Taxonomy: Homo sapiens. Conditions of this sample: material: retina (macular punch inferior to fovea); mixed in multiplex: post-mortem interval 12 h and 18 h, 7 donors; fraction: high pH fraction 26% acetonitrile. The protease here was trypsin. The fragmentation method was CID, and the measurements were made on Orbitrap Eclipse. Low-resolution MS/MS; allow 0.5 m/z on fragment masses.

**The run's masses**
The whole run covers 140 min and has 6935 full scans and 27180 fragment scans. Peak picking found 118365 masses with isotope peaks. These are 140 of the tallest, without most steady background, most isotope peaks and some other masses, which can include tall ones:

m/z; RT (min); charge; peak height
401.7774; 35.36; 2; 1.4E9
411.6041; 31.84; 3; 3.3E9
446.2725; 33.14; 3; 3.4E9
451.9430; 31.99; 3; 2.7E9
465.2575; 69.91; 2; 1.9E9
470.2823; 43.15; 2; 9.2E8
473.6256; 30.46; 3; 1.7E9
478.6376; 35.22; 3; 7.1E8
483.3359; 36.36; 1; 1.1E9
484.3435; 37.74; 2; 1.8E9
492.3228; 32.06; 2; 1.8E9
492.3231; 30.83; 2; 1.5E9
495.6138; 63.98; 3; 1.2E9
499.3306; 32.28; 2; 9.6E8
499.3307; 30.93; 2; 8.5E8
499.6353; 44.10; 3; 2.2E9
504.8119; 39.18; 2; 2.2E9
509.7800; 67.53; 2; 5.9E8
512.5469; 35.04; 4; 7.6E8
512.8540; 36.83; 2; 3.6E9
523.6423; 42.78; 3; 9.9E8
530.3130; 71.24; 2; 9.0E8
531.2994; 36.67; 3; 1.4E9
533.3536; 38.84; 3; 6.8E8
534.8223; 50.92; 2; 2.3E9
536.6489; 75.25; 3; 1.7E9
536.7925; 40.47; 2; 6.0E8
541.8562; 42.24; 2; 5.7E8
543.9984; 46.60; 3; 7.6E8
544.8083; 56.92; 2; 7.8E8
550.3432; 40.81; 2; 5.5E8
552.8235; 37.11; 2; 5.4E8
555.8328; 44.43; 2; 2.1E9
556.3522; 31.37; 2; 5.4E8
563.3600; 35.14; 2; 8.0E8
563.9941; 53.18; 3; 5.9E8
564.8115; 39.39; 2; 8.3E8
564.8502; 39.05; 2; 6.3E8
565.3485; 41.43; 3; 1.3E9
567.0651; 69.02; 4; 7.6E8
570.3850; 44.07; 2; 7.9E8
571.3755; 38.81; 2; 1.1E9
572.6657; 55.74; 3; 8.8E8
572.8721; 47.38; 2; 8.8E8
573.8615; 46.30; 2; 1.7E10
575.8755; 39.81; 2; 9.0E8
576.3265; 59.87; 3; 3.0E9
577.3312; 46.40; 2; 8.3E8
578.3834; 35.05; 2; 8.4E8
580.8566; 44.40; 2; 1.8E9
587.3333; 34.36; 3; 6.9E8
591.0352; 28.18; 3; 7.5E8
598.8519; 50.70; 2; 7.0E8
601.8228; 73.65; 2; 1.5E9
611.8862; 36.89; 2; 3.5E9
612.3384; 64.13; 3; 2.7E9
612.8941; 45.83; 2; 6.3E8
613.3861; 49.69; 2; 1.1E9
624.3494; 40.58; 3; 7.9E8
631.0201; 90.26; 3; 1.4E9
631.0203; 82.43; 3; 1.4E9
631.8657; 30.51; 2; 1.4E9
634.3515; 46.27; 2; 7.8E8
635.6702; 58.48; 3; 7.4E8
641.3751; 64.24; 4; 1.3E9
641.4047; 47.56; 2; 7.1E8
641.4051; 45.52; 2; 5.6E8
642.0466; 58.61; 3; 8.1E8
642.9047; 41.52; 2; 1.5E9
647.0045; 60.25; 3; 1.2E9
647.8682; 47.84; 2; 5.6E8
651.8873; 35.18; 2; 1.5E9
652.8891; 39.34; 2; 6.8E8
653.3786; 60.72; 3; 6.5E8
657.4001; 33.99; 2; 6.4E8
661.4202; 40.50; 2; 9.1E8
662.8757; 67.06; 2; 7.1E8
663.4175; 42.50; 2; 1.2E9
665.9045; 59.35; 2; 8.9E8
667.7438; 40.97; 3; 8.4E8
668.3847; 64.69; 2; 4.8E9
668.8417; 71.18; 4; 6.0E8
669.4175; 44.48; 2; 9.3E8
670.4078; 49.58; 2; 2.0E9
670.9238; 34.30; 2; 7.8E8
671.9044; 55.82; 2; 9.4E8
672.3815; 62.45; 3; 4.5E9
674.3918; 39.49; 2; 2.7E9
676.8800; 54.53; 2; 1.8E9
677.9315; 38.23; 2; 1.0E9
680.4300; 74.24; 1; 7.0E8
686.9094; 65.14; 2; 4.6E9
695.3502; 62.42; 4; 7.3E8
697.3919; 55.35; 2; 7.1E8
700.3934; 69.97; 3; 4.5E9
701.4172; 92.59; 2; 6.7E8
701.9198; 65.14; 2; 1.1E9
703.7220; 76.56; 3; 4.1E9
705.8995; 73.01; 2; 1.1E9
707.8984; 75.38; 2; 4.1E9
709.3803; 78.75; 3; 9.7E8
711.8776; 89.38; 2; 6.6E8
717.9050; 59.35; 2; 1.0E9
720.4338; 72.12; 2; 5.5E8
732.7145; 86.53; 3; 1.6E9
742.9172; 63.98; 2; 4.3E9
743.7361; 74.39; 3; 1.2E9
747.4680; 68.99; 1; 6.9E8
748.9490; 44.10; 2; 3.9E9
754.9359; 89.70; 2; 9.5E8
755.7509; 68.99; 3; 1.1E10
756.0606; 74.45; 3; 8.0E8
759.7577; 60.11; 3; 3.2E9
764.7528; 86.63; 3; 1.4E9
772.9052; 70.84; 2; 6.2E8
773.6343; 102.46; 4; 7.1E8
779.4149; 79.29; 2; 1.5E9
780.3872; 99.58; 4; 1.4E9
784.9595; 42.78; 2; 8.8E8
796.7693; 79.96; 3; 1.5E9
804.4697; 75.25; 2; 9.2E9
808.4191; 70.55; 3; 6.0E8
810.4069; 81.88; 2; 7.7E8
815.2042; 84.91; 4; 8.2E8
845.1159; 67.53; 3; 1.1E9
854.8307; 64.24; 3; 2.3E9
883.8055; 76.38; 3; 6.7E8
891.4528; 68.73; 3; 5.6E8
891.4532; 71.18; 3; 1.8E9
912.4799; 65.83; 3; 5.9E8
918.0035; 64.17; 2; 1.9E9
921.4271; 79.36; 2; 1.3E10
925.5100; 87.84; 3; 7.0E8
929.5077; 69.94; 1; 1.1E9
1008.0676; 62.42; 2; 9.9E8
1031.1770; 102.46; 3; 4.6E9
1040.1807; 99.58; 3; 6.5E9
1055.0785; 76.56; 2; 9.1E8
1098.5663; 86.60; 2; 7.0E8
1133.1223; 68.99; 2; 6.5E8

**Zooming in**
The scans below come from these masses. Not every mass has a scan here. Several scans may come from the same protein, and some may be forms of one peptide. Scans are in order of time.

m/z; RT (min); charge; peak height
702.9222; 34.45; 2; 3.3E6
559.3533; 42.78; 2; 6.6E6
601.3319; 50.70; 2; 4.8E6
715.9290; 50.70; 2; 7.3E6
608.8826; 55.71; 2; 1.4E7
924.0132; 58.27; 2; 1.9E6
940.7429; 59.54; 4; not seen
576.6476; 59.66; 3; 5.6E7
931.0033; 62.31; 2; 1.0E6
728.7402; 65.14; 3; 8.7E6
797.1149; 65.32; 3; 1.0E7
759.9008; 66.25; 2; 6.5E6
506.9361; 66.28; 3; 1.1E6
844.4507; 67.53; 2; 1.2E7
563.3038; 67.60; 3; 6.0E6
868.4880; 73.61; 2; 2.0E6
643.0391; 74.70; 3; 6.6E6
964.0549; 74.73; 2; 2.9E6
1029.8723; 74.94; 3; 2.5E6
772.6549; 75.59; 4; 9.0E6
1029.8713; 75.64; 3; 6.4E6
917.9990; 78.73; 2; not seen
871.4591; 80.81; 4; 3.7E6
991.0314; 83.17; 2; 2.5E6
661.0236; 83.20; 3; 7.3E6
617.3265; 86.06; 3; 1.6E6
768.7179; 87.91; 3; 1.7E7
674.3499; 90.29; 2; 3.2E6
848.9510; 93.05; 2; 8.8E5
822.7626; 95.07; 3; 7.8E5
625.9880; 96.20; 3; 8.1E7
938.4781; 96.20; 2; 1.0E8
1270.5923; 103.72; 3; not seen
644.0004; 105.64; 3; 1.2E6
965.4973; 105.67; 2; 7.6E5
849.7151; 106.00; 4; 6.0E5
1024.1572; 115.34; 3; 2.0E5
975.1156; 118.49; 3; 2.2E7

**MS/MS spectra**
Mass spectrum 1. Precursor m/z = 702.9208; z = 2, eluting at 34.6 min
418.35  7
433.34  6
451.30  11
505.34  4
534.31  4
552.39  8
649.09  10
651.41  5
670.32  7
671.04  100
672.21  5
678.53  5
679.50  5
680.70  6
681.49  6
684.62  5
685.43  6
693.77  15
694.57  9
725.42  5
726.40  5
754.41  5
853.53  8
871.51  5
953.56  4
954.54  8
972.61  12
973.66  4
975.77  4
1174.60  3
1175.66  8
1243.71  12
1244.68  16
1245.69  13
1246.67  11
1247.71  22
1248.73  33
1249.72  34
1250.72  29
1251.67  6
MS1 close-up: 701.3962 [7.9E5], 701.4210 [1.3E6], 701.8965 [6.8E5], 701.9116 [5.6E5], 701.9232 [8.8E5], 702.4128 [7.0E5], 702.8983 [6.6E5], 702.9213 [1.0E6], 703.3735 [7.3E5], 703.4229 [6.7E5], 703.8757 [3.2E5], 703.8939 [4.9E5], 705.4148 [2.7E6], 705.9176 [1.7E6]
Peak annotations:
* 693.77 = p-H2O++
* 972.61 = y6
* 451.30 = y1
* 853.53 = b5
* 552.39 = y2
* 954.54 = b6
* 726.40 = a4
* 754.41 = b4
* 651.41 = y3
* 871.51 = y5
* 534.31 = b2
* 973.66 = y6 isotope
Plausible peptides:
1. [TMTpro]-QTGYVTK[TMTpro] | strong
From: Cone cGMP-specific 3',5'-cyclic phosphodiesterase subunit alpha' (PDE6C, P51160)

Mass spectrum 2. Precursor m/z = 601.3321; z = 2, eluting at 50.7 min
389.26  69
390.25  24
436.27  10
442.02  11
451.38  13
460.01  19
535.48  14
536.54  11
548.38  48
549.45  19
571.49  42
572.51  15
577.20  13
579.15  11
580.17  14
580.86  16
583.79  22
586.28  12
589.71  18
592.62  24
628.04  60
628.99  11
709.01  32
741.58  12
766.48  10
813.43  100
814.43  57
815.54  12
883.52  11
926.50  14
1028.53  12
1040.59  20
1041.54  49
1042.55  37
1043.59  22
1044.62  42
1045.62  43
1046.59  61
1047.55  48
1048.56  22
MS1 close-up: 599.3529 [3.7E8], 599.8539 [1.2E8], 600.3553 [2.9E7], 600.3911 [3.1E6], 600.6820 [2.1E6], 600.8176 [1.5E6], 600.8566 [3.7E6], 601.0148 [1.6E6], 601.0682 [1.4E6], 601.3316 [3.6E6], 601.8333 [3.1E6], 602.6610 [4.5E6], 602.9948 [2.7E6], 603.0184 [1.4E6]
Peak annotations:
* 813.43 = b4
* 389.26 = y3
* 814.43 = b4 isotope
* 592.62 = p-H2O++
* 390.25 = y3 isotope
* 926.50 = b5
* 535.48 = b2
* 766.48 = y6
* 436.27 = b1
Plausible peptides:
1. [TMTpro]-MVYDITR | strong
From: Ras-related protein Rab-14 (RAB14, P61106)

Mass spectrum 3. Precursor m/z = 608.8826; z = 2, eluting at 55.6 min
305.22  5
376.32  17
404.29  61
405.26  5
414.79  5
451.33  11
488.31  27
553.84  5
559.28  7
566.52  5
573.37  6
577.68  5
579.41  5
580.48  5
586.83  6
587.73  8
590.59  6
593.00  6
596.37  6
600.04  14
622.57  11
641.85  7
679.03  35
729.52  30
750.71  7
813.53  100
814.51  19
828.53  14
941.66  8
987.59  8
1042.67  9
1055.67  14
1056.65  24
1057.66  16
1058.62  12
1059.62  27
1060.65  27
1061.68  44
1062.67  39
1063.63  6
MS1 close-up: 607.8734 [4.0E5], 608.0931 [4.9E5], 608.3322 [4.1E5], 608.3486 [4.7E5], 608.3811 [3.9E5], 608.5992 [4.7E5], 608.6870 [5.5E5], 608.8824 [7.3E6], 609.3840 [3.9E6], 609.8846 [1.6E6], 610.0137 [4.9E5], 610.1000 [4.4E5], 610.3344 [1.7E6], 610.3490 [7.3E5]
Peak annotations:
* 813.53 = y7
* 404.29 = b1
* 729.52 = b4
* 488.31 = y4
* 814.51 = y7 isotope
* 376.32 = a1
* 600.04 = p-H2O++
* 828.53 = b5
* 1042.67 = b7
* 941.66 = b6
* 405.26 = b1 isotope
Plausible peptides:
1. [TMTpro]-VPVEVLTR | very strong
From: Cone cGMP-specific 3',5'-cyclic phosphodiesterase subunit alpha' (PDE6C, P51160)

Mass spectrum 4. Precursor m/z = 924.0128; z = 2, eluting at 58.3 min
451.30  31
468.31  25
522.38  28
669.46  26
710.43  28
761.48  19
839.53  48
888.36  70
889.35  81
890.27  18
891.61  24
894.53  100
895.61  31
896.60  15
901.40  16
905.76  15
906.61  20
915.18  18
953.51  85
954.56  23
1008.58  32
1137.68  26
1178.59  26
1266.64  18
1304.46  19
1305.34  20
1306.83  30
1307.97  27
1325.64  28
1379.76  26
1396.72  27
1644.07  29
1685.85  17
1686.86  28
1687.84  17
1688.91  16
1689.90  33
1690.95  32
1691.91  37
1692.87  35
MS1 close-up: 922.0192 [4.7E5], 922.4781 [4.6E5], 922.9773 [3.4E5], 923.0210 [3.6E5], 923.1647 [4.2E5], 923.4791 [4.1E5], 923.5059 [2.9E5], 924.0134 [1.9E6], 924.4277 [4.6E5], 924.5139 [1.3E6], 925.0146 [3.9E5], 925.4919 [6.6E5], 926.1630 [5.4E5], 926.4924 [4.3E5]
Peak annotations:
* 894.53 = y5
* 953.51 = b5
* 839.53 = b4
* 1008.58 = y6
* 451.30 = y1
* 895.61 = y5 isotope
* 1325.64 = b8
* 710.43 = b3
* 522.38 = y2
* 1396.72 = b9
* 669.46 = y3
* 1137.68 = y7
* 1178.59 = b7
* 1379.76 = y9
* 468.31 = b1
* 954.56 = b5 isotope
* 1266.64 = y8
* 915.18 = p-H2O++
Plausible peptides:
1. [TMTpro]-YLEENPQFAK[TMTpro] | very strong
From: Cone cGMP-specific 3',5'-cyclic phosphodiesterase subunit alpha' (PDE6C, P51160)

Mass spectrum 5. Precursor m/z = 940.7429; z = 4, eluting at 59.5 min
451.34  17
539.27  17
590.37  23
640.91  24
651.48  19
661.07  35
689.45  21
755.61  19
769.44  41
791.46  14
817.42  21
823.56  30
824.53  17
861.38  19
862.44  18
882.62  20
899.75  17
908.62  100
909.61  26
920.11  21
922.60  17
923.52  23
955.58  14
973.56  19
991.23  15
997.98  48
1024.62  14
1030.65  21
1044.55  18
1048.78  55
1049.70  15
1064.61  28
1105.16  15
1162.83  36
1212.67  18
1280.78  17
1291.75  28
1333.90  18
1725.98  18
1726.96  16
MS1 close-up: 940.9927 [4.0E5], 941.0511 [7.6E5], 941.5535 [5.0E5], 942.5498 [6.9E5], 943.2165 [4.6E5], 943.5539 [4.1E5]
Peak annotations:
* 908.62 = a5
* 1048.78 = y18++
* 997.98 = b22+++
* 769.44 = y8
* 1162.83 = y20++
* 661.07 = y17+++
* 823.56 = b4
* 1064.61 = b6
* 590.37 = b7++
* 920.11 = y15++
* 861.38 = y23+++
* 899.75 = y24+++
* 824.53 = b4 isotope
* 991.23 = y17++
* 1105.16 = y19++
* 955.58 = y16++
Plausible peptides:
1. [TMTpro]-IYQNIQDGSLDLN[Deamidated]AAESGVQHK[TMTpro]PSAPQGGR | moderate
From: Ras-related protein Rab-14 (RAB14, P61106), if the peptide is right

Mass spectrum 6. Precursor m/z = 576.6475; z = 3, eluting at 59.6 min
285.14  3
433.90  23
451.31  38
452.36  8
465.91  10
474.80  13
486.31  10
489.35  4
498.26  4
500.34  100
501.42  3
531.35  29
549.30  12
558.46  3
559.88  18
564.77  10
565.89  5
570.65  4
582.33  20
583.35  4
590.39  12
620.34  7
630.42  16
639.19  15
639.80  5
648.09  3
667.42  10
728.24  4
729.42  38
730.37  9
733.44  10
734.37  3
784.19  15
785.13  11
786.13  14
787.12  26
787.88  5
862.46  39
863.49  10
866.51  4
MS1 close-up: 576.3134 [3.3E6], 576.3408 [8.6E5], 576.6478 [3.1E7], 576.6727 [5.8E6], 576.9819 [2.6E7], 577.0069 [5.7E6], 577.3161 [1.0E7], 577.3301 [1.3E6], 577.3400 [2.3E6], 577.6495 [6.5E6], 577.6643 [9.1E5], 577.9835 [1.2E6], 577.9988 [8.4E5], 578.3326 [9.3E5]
Peak annotations:
* 500.34 = b6++
* 862.46 = b5
* 451.31 = y1
* 729.42 = y3
* 531.35 = b2-H2O
* 433.90 = y4++
* 582.33 = y2
* 630.42 = b8-H2O++
* 549.30 = b2
* 590.39 = y7++
* 733.44 = b4
* 564.77 = b7-H2O++
* 863.49 = b5 isotope
* 730.37 = y3 isotope
* 452.36 = y1 isotope
* 620.34 = b3
* 866.51 = y4
* 489.35 = y5-H2O++
* 570.65 = p-H2O+++
* 583.35 = y2 isotope
* 498.26 = y5++
* 648.09 = y8++
* 734.37 = b4 isotope
Plausible peptides:
1. [TMTpro]-EDAIEHFMK[TMTpro] | very strong
From: Poly [ADP-ribose] polymerase 1 (PARP1, P09874)

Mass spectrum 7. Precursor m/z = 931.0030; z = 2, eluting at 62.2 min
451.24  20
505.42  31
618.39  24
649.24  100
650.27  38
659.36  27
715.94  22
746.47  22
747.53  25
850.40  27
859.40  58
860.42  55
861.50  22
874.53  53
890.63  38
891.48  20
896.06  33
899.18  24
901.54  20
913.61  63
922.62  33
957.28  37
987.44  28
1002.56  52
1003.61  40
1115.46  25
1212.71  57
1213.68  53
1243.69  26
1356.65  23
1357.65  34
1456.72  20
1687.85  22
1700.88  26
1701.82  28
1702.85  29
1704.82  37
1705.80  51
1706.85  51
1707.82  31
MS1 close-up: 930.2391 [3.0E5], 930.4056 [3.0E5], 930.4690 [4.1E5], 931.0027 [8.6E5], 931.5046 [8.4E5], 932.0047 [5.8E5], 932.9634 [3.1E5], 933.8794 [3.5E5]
Peak annotations:
* 649.24 = y5
* 859.40 = y7
* 1212.71 = b8
* 1213.68 = b8 isotope
* 874.53 = b5
* 1002.56 = b6
* 1003.61 = b6 isotope
* 650.27 = y5 isotope
* 505.42 = b2
* 987.44 = y8
* 1243.69 = y10
* 1115.46 = y9
* 618.39 = b3
* 1356.65 = y11
* 746.47 = b4
Plausible peptides:
1. [TMTpro]-TVLQQQPIPMMDR | very strong
From: Cone cGMP-specific 3',5'-cyclic phosphodiesterase subunit alpha' (PDE6C, P51160)

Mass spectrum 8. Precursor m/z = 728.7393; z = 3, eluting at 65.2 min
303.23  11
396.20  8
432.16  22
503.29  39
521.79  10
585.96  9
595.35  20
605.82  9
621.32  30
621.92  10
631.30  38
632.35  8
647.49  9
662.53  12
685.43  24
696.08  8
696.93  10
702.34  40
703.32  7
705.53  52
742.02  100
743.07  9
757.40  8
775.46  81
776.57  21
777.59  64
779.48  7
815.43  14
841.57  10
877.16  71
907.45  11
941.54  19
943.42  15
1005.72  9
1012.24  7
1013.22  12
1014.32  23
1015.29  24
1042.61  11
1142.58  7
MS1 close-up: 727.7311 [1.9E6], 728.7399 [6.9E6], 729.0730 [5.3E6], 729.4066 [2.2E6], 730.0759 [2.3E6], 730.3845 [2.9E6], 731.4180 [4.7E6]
Peak annotations:
* 742.02 = b13++
* 775.46 = b6
* 877.16 = b16++
* 777.59 = b14++
* 705.53 = y13++
* 702.34 = y6
* 503.29 = y4
* 631.30 = y5
* 621.32 = b11++
* 685.43 = b12++
* 432.16 = y3
* 776.57 = b6 isotope
* 941.54 = b17++
* 943.42 = y8
* 815.43 = y7
* 1042.61 = b9
* 303.23 = y2
* 841.57 = b15++
* 521.79 = b9++
* 585.96 = b10++
* 1005.72 = b18++
* 757.40 = b6-H2O
* 632.35 = y5 isotope
* 703.32 = y6 isotope
* 1142.58 = y10
Plausible peptides:
1. [TMTpro]-AAAGSLPGLQAQLAQAEQR | very strong
From: FYVE and coiled-coil domain-containing protein 1 (FYCO1, Q9BQS8)

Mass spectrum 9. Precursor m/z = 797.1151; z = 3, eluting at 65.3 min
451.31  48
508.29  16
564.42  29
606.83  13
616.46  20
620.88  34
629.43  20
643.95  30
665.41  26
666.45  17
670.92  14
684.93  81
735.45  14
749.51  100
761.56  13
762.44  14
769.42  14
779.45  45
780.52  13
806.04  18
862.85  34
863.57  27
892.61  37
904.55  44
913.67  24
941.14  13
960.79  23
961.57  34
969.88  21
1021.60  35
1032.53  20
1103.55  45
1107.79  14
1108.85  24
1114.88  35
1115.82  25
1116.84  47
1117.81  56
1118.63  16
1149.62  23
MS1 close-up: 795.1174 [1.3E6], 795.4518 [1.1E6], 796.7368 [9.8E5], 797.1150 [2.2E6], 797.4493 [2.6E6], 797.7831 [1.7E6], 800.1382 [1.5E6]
Peak annotations:
* 749.51 = b11++
* 684.93 = b10++
* 451.31 = y1
* 1103.55 = b8
* 779.45 = y4
* 904.55 = b14-H2O++
* 892.61 = y5
* 1021.60 = y6
* 620.88 = b9++
* 862.85 = b13++
* 961.57 = b6
* 643.95 = y8++
* 564.42 = y2
* 665.41 = y3
* 913.67 = b14++
* 1149.62 = y7
* 969.88 = b15++
* 1032.53 = b7
* 629.43 = y14+++
* 806.04 = b12++
* 762.44 = y4-NH3
* 780.52 = y4 isotope
Plausible peptides:
1. [TMTpro]-AQSLQEAAHQELNTLK[TMTpro] | very strong
From: FYVE and coiled-coil domain-containing protein 1 (FYCO1, Q9BQS8)

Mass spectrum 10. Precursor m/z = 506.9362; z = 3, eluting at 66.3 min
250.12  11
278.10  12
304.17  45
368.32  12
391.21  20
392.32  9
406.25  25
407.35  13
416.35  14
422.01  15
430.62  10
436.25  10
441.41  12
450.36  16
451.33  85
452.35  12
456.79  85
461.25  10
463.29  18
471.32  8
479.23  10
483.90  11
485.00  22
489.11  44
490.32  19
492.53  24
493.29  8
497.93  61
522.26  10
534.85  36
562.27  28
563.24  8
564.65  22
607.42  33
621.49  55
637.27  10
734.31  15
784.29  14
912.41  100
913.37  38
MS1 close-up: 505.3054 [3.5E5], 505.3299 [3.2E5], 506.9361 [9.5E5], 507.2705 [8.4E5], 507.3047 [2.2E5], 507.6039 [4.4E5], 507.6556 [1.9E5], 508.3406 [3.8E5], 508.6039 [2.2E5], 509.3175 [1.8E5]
Peak annotations:
* 912.41 = b7
* 451.33 = y1
* 456.79 = b7++
* 621.49 = y8++
* 304.17 = y3++
* 913.37 = b7 isotope
* 534.85 = b9++
* 607.42 = y3
* 391.21 = b3
* 784.29 = b6
* 452.35 = y1 isotope
* 278.10 = b2
* 368.32 = y4++
* 250.12 = a2
* 637.27 = b5
* 522.26 = b4
Plausible peptides:
1. NYIMDFQVGK[TMTpro] | very strong
From: Retinol-binding protein 1 (RBP1, P09455)

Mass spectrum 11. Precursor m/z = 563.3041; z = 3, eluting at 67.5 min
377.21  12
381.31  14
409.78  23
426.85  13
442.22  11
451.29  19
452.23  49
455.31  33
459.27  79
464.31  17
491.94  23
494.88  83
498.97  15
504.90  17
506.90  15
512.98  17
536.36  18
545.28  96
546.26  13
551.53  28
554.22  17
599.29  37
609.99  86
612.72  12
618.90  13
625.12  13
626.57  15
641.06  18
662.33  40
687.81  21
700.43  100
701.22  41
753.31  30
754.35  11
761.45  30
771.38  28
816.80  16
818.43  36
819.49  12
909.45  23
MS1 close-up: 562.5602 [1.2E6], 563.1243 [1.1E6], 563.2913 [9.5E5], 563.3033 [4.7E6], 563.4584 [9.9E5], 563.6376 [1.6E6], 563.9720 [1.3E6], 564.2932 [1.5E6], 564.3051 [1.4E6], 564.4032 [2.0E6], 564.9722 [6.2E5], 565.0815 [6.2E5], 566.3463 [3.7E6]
Peak annotations:
* 700.43 = y5 or b10++
* 545.28 = b8++
* 609.99 = b9-H2O++
* 494.88 = b7++
* 459.27 = b6++
* 452.23 = y3
* 662.33 = b3
* 599.29 = y4
* 818.43 = b5
* 761.45 = b4
* 771.38 = y6
* 909.45 = y8-H2O
* 536.36 = b8-H2O++
* 464.31 = y8++
* 426.85 = y7-H2O++
* 618.90 = b9++ or y11-H2O++
* 819.49 = b5 isotope
Plausible peptides:
1. [TMTpro]-EDIVGVATFYNR | very strong
From: Cone cGMP-specific 3',5'-cyclic phosphodiesterase subunit alpha' (PDE6C, P51160)

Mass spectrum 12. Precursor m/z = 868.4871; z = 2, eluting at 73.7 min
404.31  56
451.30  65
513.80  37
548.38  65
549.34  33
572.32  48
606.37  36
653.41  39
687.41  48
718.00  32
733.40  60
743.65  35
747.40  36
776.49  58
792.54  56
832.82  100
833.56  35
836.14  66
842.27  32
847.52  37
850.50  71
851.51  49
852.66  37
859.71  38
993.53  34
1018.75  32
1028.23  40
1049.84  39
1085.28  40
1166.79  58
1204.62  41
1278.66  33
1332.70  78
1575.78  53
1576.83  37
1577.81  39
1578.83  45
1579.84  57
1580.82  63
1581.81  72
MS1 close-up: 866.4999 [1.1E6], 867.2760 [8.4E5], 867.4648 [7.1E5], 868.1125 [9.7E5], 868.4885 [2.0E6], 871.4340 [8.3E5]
Peak annotations:
* 1332.70 = y12
* 404.31 = b1
* 1204.62 = y11
* 859.71 = p-H2O++
* 747.40 = b4
* 1278.66 = b9
Plausible peptides:
1. [TMTpro]-VQSQLSMAEAVLR | weak
From: FYVE and coiled-coil domain-containing protein 1 (FYCO1, Q9BQS8), if the peptide is right

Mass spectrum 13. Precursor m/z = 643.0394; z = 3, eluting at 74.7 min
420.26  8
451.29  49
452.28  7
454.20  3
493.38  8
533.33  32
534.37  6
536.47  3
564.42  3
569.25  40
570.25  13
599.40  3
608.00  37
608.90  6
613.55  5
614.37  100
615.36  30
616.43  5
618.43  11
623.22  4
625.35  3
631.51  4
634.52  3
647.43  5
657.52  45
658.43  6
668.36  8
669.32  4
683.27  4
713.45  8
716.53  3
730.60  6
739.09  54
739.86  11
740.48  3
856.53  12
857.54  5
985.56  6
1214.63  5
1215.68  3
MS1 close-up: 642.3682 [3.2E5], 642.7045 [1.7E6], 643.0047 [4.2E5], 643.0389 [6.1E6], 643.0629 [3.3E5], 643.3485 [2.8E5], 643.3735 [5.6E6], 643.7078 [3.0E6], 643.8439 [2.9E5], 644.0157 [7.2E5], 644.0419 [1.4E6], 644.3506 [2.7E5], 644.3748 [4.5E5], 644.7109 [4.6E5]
Peak annotations:
* 614.37 = y2
* 739.09 = b10++
* 451.29 = y1
* 657.52 = b9++
* 608.00 = b8++
* 533.33 = b2
* 615.36 = y2 isotope
* 856.53 = b5
* 618.43 = a3
* 420.26 = b1
* 713.45 = y3
* 493.38 = b6++
* 452.28 = y1 isotope
* 534.37 = b2 isotope
* 985.56 = b6
* 1214.63 = b8
* 857.54 = b5 isotope
* 1215.68 = b8 isotope
* 536.47 = y6++
Plausible peptides:
1. [TMTpro]-DLLPIENDVYK[TMTpro] | very strong
From: Syntaxin-binding protein 1 (STXBP1, P61764)

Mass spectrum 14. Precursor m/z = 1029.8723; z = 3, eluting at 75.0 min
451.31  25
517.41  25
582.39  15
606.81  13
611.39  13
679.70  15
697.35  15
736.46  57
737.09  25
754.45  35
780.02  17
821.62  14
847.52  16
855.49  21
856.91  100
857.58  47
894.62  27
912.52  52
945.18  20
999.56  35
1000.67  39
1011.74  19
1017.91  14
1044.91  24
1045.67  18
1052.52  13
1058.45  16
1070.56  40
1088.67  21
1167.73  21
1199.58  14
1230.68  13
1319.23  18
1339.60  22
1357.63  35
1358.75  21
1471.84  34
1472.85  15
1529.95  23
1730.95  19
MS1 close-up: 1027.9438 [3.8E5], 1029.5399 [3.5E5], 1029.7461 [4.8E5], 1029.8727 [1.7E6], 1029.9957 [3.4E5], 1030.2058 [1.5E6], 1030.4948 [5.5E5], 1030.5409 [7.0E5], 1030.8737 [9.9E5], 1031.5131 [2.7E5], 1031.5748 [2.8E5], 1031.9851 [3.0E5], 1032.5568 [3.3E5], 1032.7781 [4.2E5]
Peak annotations:
* 736.46 = y4-H2O
* 912.52 = y6
* 1070.56 = y8
* 1000.67 = b17-H2O++
* 999.56 = y7
* 1357.63 = y11
* 754.45 = y4
* 1471.84 = b11
* 894.62 = b15++
* 517.41 = b2
* 451.31 = y1
* 1044.91 = b18++
* 1339.60 = y11-H2O
* 855.49 = y5
* 1167.73 = b21++
* 1088.67 = b19++
* 945.18 = b16++
* 1730.95 = b14
* 1319.23 = b24++
* 780.02 = b12++
* 697.35 = y3
* 1472.85 = b11 isotope
* 582.39 = y2
* 1199.58 = y9
* 821.62 = b13-H2O++
* 1230.68 = b9
* 1052.52 = y8-H2O
Plausible peptides:
1. [TMTpro]-VIPATDLSEQISTAGTEASGTGN[Deamidated]MK[TMTpro] | very strong
From: Glycogen phosphorylase, liver form (PYGL, P06737)

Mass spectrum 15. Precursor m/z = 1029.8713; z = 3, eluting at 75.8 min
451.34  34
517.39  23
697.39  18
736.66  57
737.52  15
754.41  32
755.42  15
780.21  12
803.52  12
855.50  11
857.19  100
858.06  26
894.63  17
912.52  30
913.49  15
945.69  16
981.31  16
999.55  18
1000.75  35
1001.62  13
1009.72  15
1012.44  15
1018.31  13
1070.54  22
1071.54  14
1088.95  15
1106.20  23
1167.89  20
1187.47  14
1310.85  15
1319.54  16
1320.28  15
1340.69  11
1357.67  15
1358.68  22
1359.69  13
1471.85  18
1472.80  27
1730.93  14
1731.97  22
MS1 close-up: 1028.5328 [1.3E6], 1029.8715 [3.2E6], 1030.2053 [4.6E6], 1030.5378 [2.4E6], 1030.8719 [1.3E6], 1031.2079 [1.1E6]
Same precursor as scan 14. Shared peaks include that scan's y1, y3, y4, y5, y6, y7, y8 and y11.
Peak annotations:
* 857.19 = b14-H2O++
* 736.66 = b11++
* 1000.75 = b17-H2O++
* 451.34 = y1
* 754.41 = y4
* 912.52 = y6
* 517.39 = b2
* 1358.68 = b10
* 1070.54 = y8
* 1167.89 = b21++
* 999.55 = y7
* 1471.85 = b11
* 697.39 = y3
* 894.63 = b15++
* 1319.54 = b24++
* 1357.67 = y11
* 1088.95 = b19++
* 913.49 = y6 isotope
* 1009.72 = b17++
* 755.42 = y4 isotope
* 1730.93 = b14
* 1071.54 = y8 isotope
* 1359.69 = b10 isotope
* 780.21 = b12++
* 1340.69 = y11-NH3 or b10-H2O
* 855.50 = y5
Plausible peptides:
1. [TMTpro]-VIPATDLSEQISTAGTEASGTGN[Deamidated]MK[TMTpro] | strong
From: Glycogen phosphorylase, liver form (PYGL, P06737)

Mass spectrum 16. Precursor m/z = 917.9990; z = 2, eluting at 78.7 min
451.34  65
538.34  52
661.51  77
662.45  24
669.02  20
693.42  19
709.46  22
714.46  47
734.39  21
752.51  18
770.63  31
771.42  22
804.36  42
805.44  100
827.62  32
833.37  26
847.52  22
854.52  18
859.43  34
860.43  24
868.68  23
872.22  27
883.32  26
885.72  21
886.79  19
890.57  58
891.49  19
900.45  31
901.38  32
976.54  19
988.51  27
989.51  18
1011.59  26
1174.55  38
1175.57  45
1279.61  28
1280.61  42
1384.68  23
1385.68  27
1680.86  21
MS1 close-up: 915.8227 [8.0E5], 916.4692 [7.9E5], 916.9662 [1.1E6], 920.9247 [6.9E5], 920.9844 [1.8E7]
Peak annotations:
* 661.51 = y3
* 451.34 = y1
* 1174.55 = b6
* 859.43 = b4
* 988.51 = b5
* 662.45 = y3 isotope
* 860.43 = b4 isotope
* 1384.68 = b8
* 847.52 = y4
* 976.54 = y5
* 989.51 = b5 isotope
Plausible peptides:
1. [TMTpro]-EFYDEWPIK[TMTpro] | very strong
From: Cone cGMP-specific 3',5'-cyclic phosphodiesterase subunit alpha' (PDE6C, P51160)

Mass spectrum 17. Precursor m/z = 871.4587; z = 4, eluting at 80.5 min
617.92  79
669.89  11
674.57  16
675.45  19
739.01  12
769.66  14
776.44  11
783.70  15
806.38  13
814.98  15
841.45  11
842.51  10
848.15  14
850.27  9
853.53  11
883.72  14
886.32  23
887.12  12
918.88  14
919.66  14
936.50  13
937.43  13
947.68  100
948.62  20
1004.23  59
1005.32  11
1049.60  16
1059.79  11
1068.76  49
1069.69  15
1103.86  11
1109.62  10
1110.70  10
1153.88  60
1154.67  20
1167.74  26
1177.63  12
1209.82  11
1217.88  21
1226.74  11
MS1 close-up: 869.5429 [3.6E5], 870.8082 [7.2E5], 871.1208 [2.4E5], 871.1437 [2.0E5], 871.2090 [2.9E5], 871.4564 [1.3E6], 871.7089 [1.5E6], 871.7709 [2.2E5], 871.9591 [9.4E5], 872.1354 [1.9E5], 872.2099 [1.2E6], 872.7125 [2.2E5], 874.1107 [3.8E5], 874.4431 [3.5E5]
Peak annotations:
* 947.68 = y14++
* 617.92 = b8++
* 1153.88 = y18++
* 1004.23 = y15++
* 1068.76 = y16++
* 1217.88 = y19++
* 675.45 = b3
* 1049.60 = b6
* 918.88 = y13++
* 883.72 = y12++
* 769.66 = y18+++
* 848.15 = y11++
* 936.50 = b5
* 1177.63 = b7
* 776.44 = b4
* 669.89 = y15+++
Plausible peptides:
1. [TMTpro]-ELQTC[Carbamidomethyl]LQGLELGAAEK[TMTpro]EEDYHTALR | very strong
From: FYVE and coiled-coil domain-containing protein 1 (FYCO1, Q9BQS8)

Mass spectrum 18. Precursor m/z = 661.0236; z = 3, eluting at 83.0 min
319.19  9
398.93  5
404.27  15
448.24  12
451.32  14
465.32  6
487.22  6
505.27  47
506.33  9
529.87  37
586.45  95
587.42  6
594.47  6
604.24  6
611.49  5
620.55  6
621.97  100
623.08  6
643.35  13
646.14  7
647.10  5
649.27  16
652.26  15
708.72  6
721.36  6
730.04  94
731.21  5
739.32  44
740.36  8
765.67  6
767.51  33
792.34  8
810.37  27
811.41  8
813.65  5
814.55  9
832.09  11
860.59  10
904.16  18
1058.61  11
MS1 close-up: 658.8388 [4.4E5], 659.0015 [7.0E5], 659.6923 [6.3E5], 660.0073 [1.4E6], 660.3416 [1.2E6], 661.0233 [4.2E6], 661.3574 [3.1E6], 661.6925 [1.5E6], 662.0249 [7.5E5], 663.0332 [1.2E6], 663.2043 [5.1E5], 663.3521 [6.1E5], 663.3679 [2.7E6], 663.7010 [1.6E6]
Peak annotations:
* 621.97 = b9++
* 586.45 = a3 or b8++
* 730.04 = b11-H2O++
* 505.27 = y5
* 739.32 = y7
* 529.87 = b7++
* 767.51 = b12++
* 810.37 = y8
* 904.16 = b15++
* 404.27 = b1
* 652.26 = y6
* 448.24 = y4
* 832.09 = b13++
* 1058.61 = b7
* 860.59 = b14++
* 506.33 = y5 isotope
* 814.55 = b5
* 319.19 = y3
* 740.36 = y7 isotope
* 792.34 = y8-H2O
* 811.41 = y8 isotope
* 465.32 = b6++
* 487.22 = y5-H2O
* 721.36 = y7-H2O
Plausible peptides:
1. [TMTpro]-VPLTVDEIASFGEGSR | very strong
From: FYVE and coiled-coil domain-containing protein 1 (FYCO1, Q9BQS8)

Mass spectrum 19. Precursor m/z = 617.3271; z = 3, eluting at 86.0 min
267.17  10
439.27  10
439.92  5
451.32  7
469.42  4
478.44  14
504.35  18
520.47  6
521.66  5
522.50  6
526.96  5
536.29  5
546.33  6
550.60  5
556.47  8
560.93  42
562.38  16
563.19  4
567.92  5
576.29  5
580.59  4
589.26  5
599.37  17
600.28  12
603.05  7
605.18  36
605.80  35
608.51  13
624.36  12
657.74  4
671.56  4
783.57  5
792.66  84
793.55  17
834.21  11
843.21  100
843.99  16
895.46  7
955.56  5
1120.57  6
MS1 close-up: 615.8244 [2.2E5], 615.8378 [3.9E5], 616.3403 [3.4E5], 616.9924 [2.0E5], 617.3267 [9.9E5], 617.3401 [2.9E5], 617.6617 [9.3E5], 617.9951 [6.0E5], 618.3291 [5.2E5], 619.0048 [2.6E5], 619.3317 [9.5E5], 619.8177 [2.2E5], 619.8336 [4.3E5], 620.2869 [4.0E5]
Peak annotations:
* 843.21 = b13++
* 792.66 = b12++
* 605.18 = y11-H2O++
* 478.44 = y8++
* 624.36 = b3
* 834.21 = b13-H2O++
* 267.17 = y2
* 556.47 = y10-H2O++
* 603.05 = b9++
* 895.46 = b6
* 546.33 = b8++
* 955.56 = y8
* 783.57 = b12-H2O++
* 469.42 = y8-H2O++
Plausible peptides:
1. [TMTpro]-GFDPSSPVLHELTF | moderate
From: Syntaxin-binding protein 1 (STXBP1, P61764), if the peptide is right

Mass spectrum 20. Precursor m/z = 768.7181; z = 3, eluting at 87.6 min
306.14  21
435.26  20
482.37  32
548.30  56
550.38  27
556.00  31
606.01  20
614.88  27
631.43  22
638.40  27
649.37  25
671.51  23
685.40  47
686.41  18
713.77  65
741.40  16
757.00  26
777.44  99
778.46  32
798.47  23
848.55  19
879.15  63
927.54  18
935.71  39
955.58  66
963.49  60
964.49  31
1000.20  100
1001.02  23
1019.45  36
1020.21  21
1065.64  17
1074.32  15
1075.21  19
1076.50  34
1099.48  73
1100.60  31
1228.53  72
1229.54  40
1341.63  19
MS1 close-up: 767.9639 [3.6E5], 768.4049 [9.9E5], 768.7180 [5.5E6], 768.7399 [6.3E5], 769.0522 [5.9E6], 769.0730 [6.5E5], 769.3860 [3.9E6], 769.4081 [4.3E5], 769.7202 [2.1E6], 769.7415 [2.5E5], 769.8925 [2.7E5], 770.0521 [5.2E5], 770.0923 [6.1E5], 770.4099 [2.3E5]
Peak annotations:
* 1000.20 = b14++
* 777.44 = b4
* 1099.48 = y9
* 1228.53 = y10
* 879.15 = y14++ or b12++
* 963.49 = b5
* 548.30 = y4 or b2
* 685.40 = y5
* 1229.54 = y10 isotope
* 935.71 = b13++
* 1076.50 = b6
* 778.46 = b4 isotope
* 482.37 = b5++
* 1100.60 = y9 isotope
* 964.49 = b5 isotope
* 550.38 = y9++
* 614.88 = y10++
* 649.37 = b3
* 671.51 = y11++
* 798.47 = y6
* 631.43 = b3-H2O
* 306.14 = y2
* 435.26 = y3
* 606.01 = y10-H2O++
* 1341.63 = y11
* 927.54 = y7
* 686.41 = y5 isotope
* 1065.64 = b15++
Plausible peptides:
1. [TMTpro]-GWTQWIEGDELHLEMR | very strong
From: Retinol-binding protein 1 (RBP1, P09455)

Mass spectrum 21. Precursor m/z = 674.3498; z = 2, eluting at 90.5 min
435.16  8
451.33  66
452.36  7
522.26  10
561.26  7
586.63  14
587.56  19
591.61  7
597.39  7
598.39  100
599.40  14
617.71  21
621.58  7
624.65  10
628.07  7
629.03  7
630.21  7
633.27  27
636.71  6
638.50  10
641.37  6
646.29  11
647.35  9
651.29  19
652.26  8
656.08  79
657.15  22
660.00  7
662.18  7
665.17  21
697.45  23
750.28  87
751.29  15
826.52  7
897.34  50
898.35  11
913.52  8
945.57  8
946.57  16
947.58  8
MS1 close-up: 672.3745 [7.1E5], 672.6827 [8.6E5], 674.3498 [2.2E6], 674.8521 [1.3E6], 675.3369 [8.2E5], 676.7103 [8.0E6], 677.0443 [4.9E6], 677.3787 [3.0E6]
Peak annotations:
* 598.39 = y2
* 750.28 = b6
* 451.33 = y1
* 897.34 = b7
* 633.27 = b5-H2O
* 697.45 = y3
* 665.17 = p-H2O++
* 651.29 = b5
* 751.29 = b6 isotope
* 599.40 = y2 isotope
* 898.35 = b7 isotope
* 522.26 = b4
* 652.26 = b5 isotope
* 913.52 = y5
* 435.16 = b3
* 452.36 = y1 isotope
* 826.52 = y4
Plausible peptides:
1. [Acetyl]-MNFSEVFK[TMTpro] | very strong
From: WD repeat-containing protein WRAP73 (WRAP73, Q9P2S5)

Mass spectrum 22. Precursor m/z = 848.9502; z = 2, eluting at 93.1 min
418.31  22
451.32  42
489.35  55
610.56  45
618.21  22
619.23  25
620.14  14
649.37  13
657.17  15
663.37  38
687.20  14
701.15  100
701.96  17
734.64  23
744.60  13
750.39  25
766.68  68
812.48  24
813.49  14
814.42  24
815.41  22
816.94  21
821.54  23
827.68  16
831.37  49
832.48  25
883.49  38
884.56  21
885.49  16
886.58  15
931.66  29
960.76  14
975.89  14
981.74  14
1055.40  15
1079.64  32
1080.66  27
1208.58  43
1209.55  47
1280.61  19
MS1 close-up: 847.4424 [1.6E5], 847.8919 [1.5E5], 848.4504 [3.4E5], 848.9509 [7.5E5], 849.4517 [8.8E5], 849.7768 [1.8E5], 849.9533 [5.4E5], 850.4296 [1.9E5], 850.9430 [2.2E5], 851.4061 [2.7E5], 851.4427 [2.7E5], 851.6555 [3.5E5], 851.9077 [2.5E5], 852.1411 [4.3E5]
Peak annotations:
* 489.35 = b2
* 1208.58 = y11
* 883.49 = b6
* 1079.64 = b8
* 1080.66 = b8 isotope
* 814.42 = y7
* 812.48 = b5
* 418.31 = b1
* 618.21 = y5
* 884.56 = b6 isotope
* 813.49 = b5 isotope
Plausible peptides:
1. [TMTpro]-IAPPEAPVTGYMF | strong
From: Poly [ADP-ribose] polymerase 1 (PARP1, P09874)

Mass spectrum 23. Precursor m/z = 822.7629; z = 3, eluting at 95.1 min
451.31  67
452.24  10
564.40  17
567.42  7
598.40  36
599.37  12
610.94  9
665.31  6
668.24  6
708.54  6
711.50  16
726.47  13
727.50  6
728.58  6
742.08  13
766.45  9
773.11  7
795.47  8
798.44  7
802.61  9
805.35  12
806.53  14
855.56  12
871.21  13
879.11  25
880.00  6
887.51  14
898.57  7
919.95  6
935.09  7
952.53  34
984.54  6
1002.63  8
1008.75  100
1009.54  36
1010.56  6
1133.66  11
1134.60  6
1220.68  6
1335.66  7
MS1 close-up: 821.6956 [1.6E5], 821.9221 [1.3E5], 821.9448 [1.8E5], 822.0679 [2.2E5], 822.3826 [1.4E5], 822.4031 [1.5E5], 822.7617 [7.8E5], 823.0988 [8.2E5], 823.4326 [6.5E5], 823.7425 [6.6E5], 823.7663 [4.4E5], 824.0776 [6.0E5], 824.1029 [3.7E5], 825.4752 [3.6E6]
Peak annotations:
* 1008.75 = b14++
* 451.31 = y1
* 598.40 = y2
* 887.51 = b5
* 806.53 = b11++
* 871.21 = b12++
* 726.47 = y3
* 742.08 = b10++
* 855.56 = y4
* 599.37 = y2 isotope
* 1133.66 = b7
* 452.24 = y1 isotope
* 610.94 = b8++
* 1002.63 = b6
* 567.42 = b7++
* 1335.66 = b9
* 935.09 = b13++
* 727.50 = y3 isotope
* 668.24 = b9++
* 1220.68 = b8
* 708.54 = y3-H2O
* 1134.60 = b7 isotope
Plausible peptides:
1. [TMTpro]-VLQELDMSDFEEQFK[TMTpro] | very strong
From: Formin-like protein 1 (FMNL1, O95466)

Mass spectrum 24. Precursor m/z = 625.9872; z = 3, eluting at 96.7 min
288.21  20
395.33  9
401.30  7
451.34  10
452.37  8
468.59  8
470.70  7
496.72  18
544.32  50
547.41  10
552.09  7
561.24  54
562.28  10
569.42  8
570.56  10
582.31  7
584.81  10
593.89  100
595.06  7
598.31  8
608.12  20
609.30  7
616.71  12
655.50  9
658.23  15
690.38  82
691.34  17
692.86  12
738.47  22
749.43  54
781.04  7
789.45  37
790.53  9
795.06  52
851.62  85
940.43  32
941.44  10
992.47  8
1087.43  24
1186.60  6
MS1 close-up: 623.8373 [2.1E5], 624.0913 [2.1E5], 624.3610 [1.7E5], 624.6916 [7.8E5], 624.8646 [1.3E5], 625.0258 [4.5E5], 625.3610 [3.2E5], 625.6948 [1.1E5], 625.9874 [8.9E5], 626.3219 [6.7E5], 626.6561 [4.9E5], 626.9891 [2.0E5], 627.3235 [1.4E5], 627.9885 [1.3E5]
Peak annotations:
* 593.89 = b7++
* 851.62 = b11++
* 690.38 = y5
* 561.24 = y4
* 795.06 = b10++
* 544.32 = b6++
* 789.45 = y6
* 940.43 = b5
* 1087.43 = b6
* 738.47 = b9++
* 288.21 = y2
* 691.34 = y5 isotope
* 658.23 = b8++
* 547.41 = b2
* 941.44 = b5 isotope
* 584.81 = b7-H2O++
* 562.28 = y4 isotope
* 395.33 = y6++
* 790.53 = y6 isotope
* 468.59 = y7++
* 401.30 = y3
* 470.70 = b5++
* 1186.60 = b7
Plausible peptides:
1. [TMTpro]-IEYDDFVEC[Carbamidomethyl]LLR | very strong
From: NADH dehydrogenase [ubiquinone] iron-sulfur protein 5 (NDUFS5, O43920)

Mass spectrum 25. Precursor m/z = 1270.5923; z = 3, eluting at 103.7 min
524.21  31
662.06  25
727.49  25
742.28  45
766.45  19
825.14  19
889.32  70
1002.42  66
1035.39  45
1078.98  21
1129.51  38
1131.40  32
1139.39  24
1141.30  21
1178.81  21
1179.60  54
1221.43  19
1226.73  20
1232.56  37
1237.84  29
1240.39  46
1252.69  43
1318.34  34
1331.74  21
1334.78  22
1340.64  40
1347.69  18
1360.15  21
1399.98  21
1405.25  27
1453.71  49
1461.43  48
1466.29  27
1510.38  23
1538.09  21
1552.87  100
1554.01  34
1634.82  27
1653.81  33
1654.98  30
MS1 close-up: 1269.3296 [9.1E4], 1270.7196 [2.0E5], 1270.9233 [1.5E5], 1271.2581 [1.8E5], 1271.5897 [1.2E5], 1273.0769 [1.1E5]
Peak annotations:
* 1552.87 = b12
* 889.32 = y7
* 1002.42 = y8
* 1453.71 = b11
* 1461.43 = b24++
* 1240.39 = b20++
* 742.28 = y6
* 1340.64 = b10
* 1129.51 = y19++
* 1232.56 = y10
* 1554.01 = b12 isotope
* 1653.81 = b13
* 1131.40 = y9
* 524.21 = y4
* 1654.98 = b13 isotope
* 1634.82 = b27-H2O++
* 727.49 = b11++
* 1078.98 = y18++
* 1178.81 = y20++
* 1226.73 = y21-H2O++
* 766.45 = b4
Plausible peptides:
1. [TMTpro]-SNLFEDATSALVTGQSYENM[Oxidation]VTEIM[Oxidation]SMGYER | moderate
2. [TMTpro]-SNLFEDATSALVTGQSYENM[Oxidation]VTEIMSM[Oxidation]GYER | very weak
From: UV excision repair protein RAD23 homolog B (RAD23B, P54727)

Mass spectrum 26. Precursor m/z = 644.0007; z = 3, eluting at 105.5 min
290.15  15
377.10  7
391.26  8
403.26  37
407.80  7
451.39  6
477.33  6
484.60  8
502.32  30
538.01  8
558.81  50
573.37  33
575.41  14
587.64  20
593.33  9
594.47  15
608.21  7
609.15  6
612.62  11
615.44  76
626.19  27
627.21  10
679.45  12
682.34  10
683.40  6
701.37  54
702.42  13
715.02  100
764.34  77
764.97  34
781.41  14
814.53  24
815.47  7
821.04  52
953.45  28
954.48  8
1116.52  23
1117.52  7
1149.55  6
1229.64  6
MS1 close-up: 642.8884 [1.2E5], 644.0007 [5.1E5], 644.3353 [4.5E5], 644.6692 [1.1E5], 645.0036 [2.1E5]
Peak annotations:
* 715.02 = b10++
* 764.34 = b11++ or b4-NH3
* 615.44 = b8++
* 701.37 = y6
* 821.04 = b12++
* 558.81 = b7++
* 403.26 = y3
* 573.37 = y5
* 502.32 = y4
* 953.45 = b6
* 814.53 = y7
* 1116.52 = b7
* 290.15 = y2
* 575.41 = y10++
* 781.41 = b4
* 702.42 = y6 isotope
* 679.45 = b9++
* 682.34 = b3 or y12++
* 391.26 = b4++
* 538.01 = y9-H2O++
* 954.48 = b6 isotope
* 407.80 = y7++
* 1117.52 = b7 isotope
* 815.47 = y7 isotope
* 1149.55 = y10
* 1229.64 = b8
* 477.33 = b6++
Plausible peptides:
1. [TMTpro]-DFN[Deamidated]VGDYIQAVLDR | strong
From: Glycogen phosphorylase, liver form (PYGL, P06737)

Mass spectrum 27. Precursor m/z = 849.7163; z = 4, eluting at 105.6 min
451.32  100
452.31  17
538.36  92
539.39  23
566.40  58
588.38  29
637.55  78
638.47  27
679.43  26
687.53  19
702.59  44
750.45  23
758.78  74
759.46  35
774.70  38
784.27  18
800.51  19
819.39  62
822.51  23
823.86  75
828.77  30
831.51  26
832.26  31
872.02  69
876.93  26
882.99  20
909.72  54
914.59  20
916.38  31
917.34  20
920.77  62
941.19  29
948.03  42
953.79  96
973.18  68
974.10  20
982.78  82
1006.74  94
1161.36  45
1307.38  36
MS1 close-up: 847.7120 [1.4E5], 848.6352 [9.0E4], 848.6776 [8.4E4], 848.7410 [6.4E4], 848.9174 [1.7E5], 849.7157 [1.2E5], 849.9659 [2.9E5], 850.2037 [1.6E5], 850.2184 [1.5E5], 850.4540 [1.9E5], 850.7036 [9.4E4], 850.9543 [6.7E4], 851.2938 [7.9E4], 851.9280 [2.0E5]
Peak annotations:
* 451.32 = y1
* 538.36 = y2
* 637.55 = y3
* 758.78 = b13++
* 973.18 = b16++
* 916.38 = b15++
* 588.38 = b3
* 638.47 = y3 isotope
* 750.45 = y4
* 539.39 = y2 isotope
* 687.53 = b4
* 452.31 = y1 isotope
Plausible peptides:
1. [TMTpro]-GILVASDSGAVELWELDENETLIVSK[TMTpro] | strong
From: Methylosome protein WDR77 (WDR77, Q9BQA1)

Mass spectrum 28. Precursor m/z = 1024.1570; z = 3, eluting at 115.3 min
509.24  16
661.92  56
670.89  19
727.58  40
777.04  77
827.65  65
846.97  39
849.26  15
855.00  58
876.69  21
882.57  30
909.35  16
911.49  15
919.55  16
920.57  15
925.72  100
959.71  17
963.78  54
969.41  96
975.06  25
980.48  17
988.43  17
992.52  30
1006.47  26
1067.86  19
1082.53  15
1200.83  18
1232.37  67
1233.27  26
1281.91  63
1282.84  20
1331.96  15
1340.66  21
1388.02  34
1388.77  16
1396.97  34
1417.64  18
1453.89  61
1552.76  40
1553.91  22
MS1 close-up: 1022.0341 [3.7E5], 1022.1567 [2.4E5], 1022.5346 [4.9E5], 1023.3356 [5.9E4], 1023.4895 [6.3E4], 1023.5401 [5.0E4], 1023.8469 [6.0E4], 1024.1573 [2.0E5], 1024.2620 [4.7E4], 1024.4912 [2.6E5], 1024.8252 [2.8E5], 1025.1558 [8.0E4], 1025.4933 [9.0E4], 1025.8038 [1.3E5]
Peak annotations:
* 777.04 = b12++
* 1232.37 = y10 or b20++
* 827.65 = b13++
* 1281.91 = b21++
* 963.78 = b16++
* 1552.76 = b12
* 727.58 = b11++
* 846.97 = b14-H2O++
* 1396.97 = b23++
* 992.52 = b6-H2O
* 1553.91 = b12 isotope
* 1340.66 = b10
* 670.89 = b10++
* 1417.64 = y12
* 509.24 = y4
* 1331.96 = b22++
Plausible peptides:
1. [TMTpro]-SNLFEDATSALVTGQSYENMVTEIM[Oxidation] | strong
From: UV excision repair protein RAD23 homolog B (RAD23B, P54727)

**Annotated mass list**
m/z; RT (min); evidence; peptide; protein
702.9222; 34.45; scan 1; [TMTpro]-QTGYVTK[TMTpro]; PDE6C
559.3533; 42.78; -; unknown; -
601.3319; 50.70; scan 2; [TMTpro]-MVYDITR; RAB14
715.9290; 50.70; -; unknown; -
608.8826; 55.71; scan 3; [TMTpro]-VPVEVLTR; PDE6C
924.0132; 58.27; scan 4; [TMTpro]-YLEENPQFAK[TMTpro]; PDE6C
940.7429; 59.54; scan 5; [TMTpro]-IYQNIQDGSLDLN[Deamidated]AAESGVQHK[TMTpro]PSAPQGGR (uncertain); RAB14, if the peptide is right
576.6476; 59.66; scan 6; [TMTpro]-EDAIEHFMK[TMTpro]; PARP1
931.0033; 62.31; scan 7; [TMTpro]-TVLQQQPIPMMDR; PDE6C
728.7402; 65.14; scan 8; [TMTpro]-AAAGSLPGLQAQLAQAEQR; FYCO1
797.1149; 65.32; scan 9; [TMTpro]-AQSLQEAAHQELNTLK[TMTpro]; FYCO1
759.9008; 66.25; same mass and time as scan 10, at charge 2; NYIMDFQVGK[TMTpro]; RBP1
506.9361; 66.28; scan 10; NYIMDFQVGK[TMTpro]; RBP1
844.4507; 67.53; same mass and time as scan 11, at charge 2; [TMTpro]-EDIVGVATFYNR; PDE6C
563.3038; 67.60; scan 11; [TMTpro]-EDIVGVATFYNR; PDE6C
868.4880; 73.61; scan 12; [TMTpro]-VQSQLSMAEAVLR (uncertain); FYCO1, if the peptide is right
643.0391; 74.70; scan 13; [TMTpro]-DLLPIENDVYK[TMTpro]; STXBP1
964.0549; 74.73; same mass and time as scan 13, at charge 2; [TMTpro]-DLLPIENDVYK[TMTpro]; STXBP1
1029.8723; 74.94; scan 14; [TMTpro]-VIPATDLSEQISTAGTEASGTGN[Deamidated]MK[TMTpro]; PYGL
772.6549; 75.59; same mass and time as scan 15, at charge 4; [TMTpro]-VIPATDLSEQISTAGTEASGTGN[Deamidated]MK[TMTpro]; PYGL
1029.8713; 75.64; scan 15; [TMTpro]-VIPATDLSEQISTAGTEASGTGN[Deamidated]MK[TMTpro]; PYGL
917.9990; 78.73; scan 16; [TMTpro]-EFYDEWPIK[TMTpro]; PDE6C
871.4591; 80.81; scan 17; [TMTpro]-ELQTC[Carbamidomethyl]LQGLELGAAEK[TMTpro]EEDYHTALR; FYCO1
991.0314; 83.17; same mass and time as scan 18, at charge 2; [TMTpro]-VPLTVDEIASFGEGSR; FYCO1
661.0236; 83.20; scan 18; [TMTpro]-VPLTVDEIASFGEGSR; FYCO1
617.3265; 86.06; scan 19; [TMTpro]-GFDPSSPVLHELTF (uncertain); STXBP1, if the peptide is right
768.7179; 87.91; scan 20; [TMTpro]-GWTQWIEGDELHLEMR; RBP1
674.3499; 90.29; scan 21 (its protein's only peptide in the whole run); [Acetyl]-MNFSEVFK[TMTpro]; WRAP73 (rests on one peptide)
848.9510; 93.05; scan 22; [TMTpro]-IAPPEAPVTGYMF; PARP1
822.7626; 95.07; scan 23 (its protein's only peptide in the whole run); [TMTpro]-VLQELDMSDFEEQFK[TMTpro]; FMNL1 (rests on one peptide)
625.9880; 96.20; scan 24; [TMTpro]-IEYDDFVEC[Carbamidomethyl]LLR; NDUFS5
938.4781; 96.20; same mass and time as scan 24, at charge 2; [TMTpro]-IEYDDFVEC[Carbamidomethyl]LLR; NDUFS5
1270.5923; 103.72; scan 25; [TMTpro]-SNLFEDATSALVTGQSYENM[Oxidation]VTEIM[Oxidation]SMGYER (site uncertain); RAD23B
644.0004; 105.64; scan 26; [TMTpro]-DFN[Deamidated]VGDYIQAVLDR; PYGL
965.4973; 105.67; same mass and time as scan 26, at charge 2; [TMTpro]-DFN[Deamidated]VGDYIQAVLDR; PYGL
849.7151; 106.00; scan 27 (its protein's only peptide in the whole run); [TMTpro]-GILVASDSGAVELWELDENETLIVSK[TMTpro]; WDR77 (rests on one peptide)
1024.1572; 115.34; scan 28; [TMTpro]-SNLFEDATSALVTGQSYENMVTEIM[Oxidation]; RAD23B
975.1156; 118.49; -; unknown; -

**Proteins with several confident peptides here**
- Scans 1, 3, 4, 7, 11 and 16: 6 peptides of Cone cGMP-specific 3',5'-cyclic phosphodiesterase subunit alpha' (PDE6C, P51160). These scans cover residues 12-21, 171-177, 289-297, 397-408, 540-547 and 754-766 of its 858 residues.
- Scans 6 and 22: 2 peptides of Poly [ADP-ribose] polymerase 1 (PARP1, P09874). These scans cover residues 608-616 and 879-891 of its 1014 residues.
- Scans 8, 9, 17 and 18: 4 peptides of FYVE and coiled-coil domain-containing protein 1 (FYCO1, Q9BQS8). These scans cover residues 314-338, 970-1004 and 1350-1365 of its 1478 residues. Scan 12 may belong here too.
- Scans 10 and 20: 2 peptides of Retinol-binding protein 1 (RBP1, P09455). These scans cover residues 60-69 and 106-121 of its 135 residues.
- Scans 14, 15 and 26: 2 peptides of Glycogen phosphorylase, liver form (PYGL, P06737). These scans cover residues 257-270 and 657-681 of its 847 residues.
- Scans 25 and 28: 2 peptides of UV excision repair protein RAD23 homolog B (RAD23B, P54727). These scans cover residues 174-204 of its 409 residues.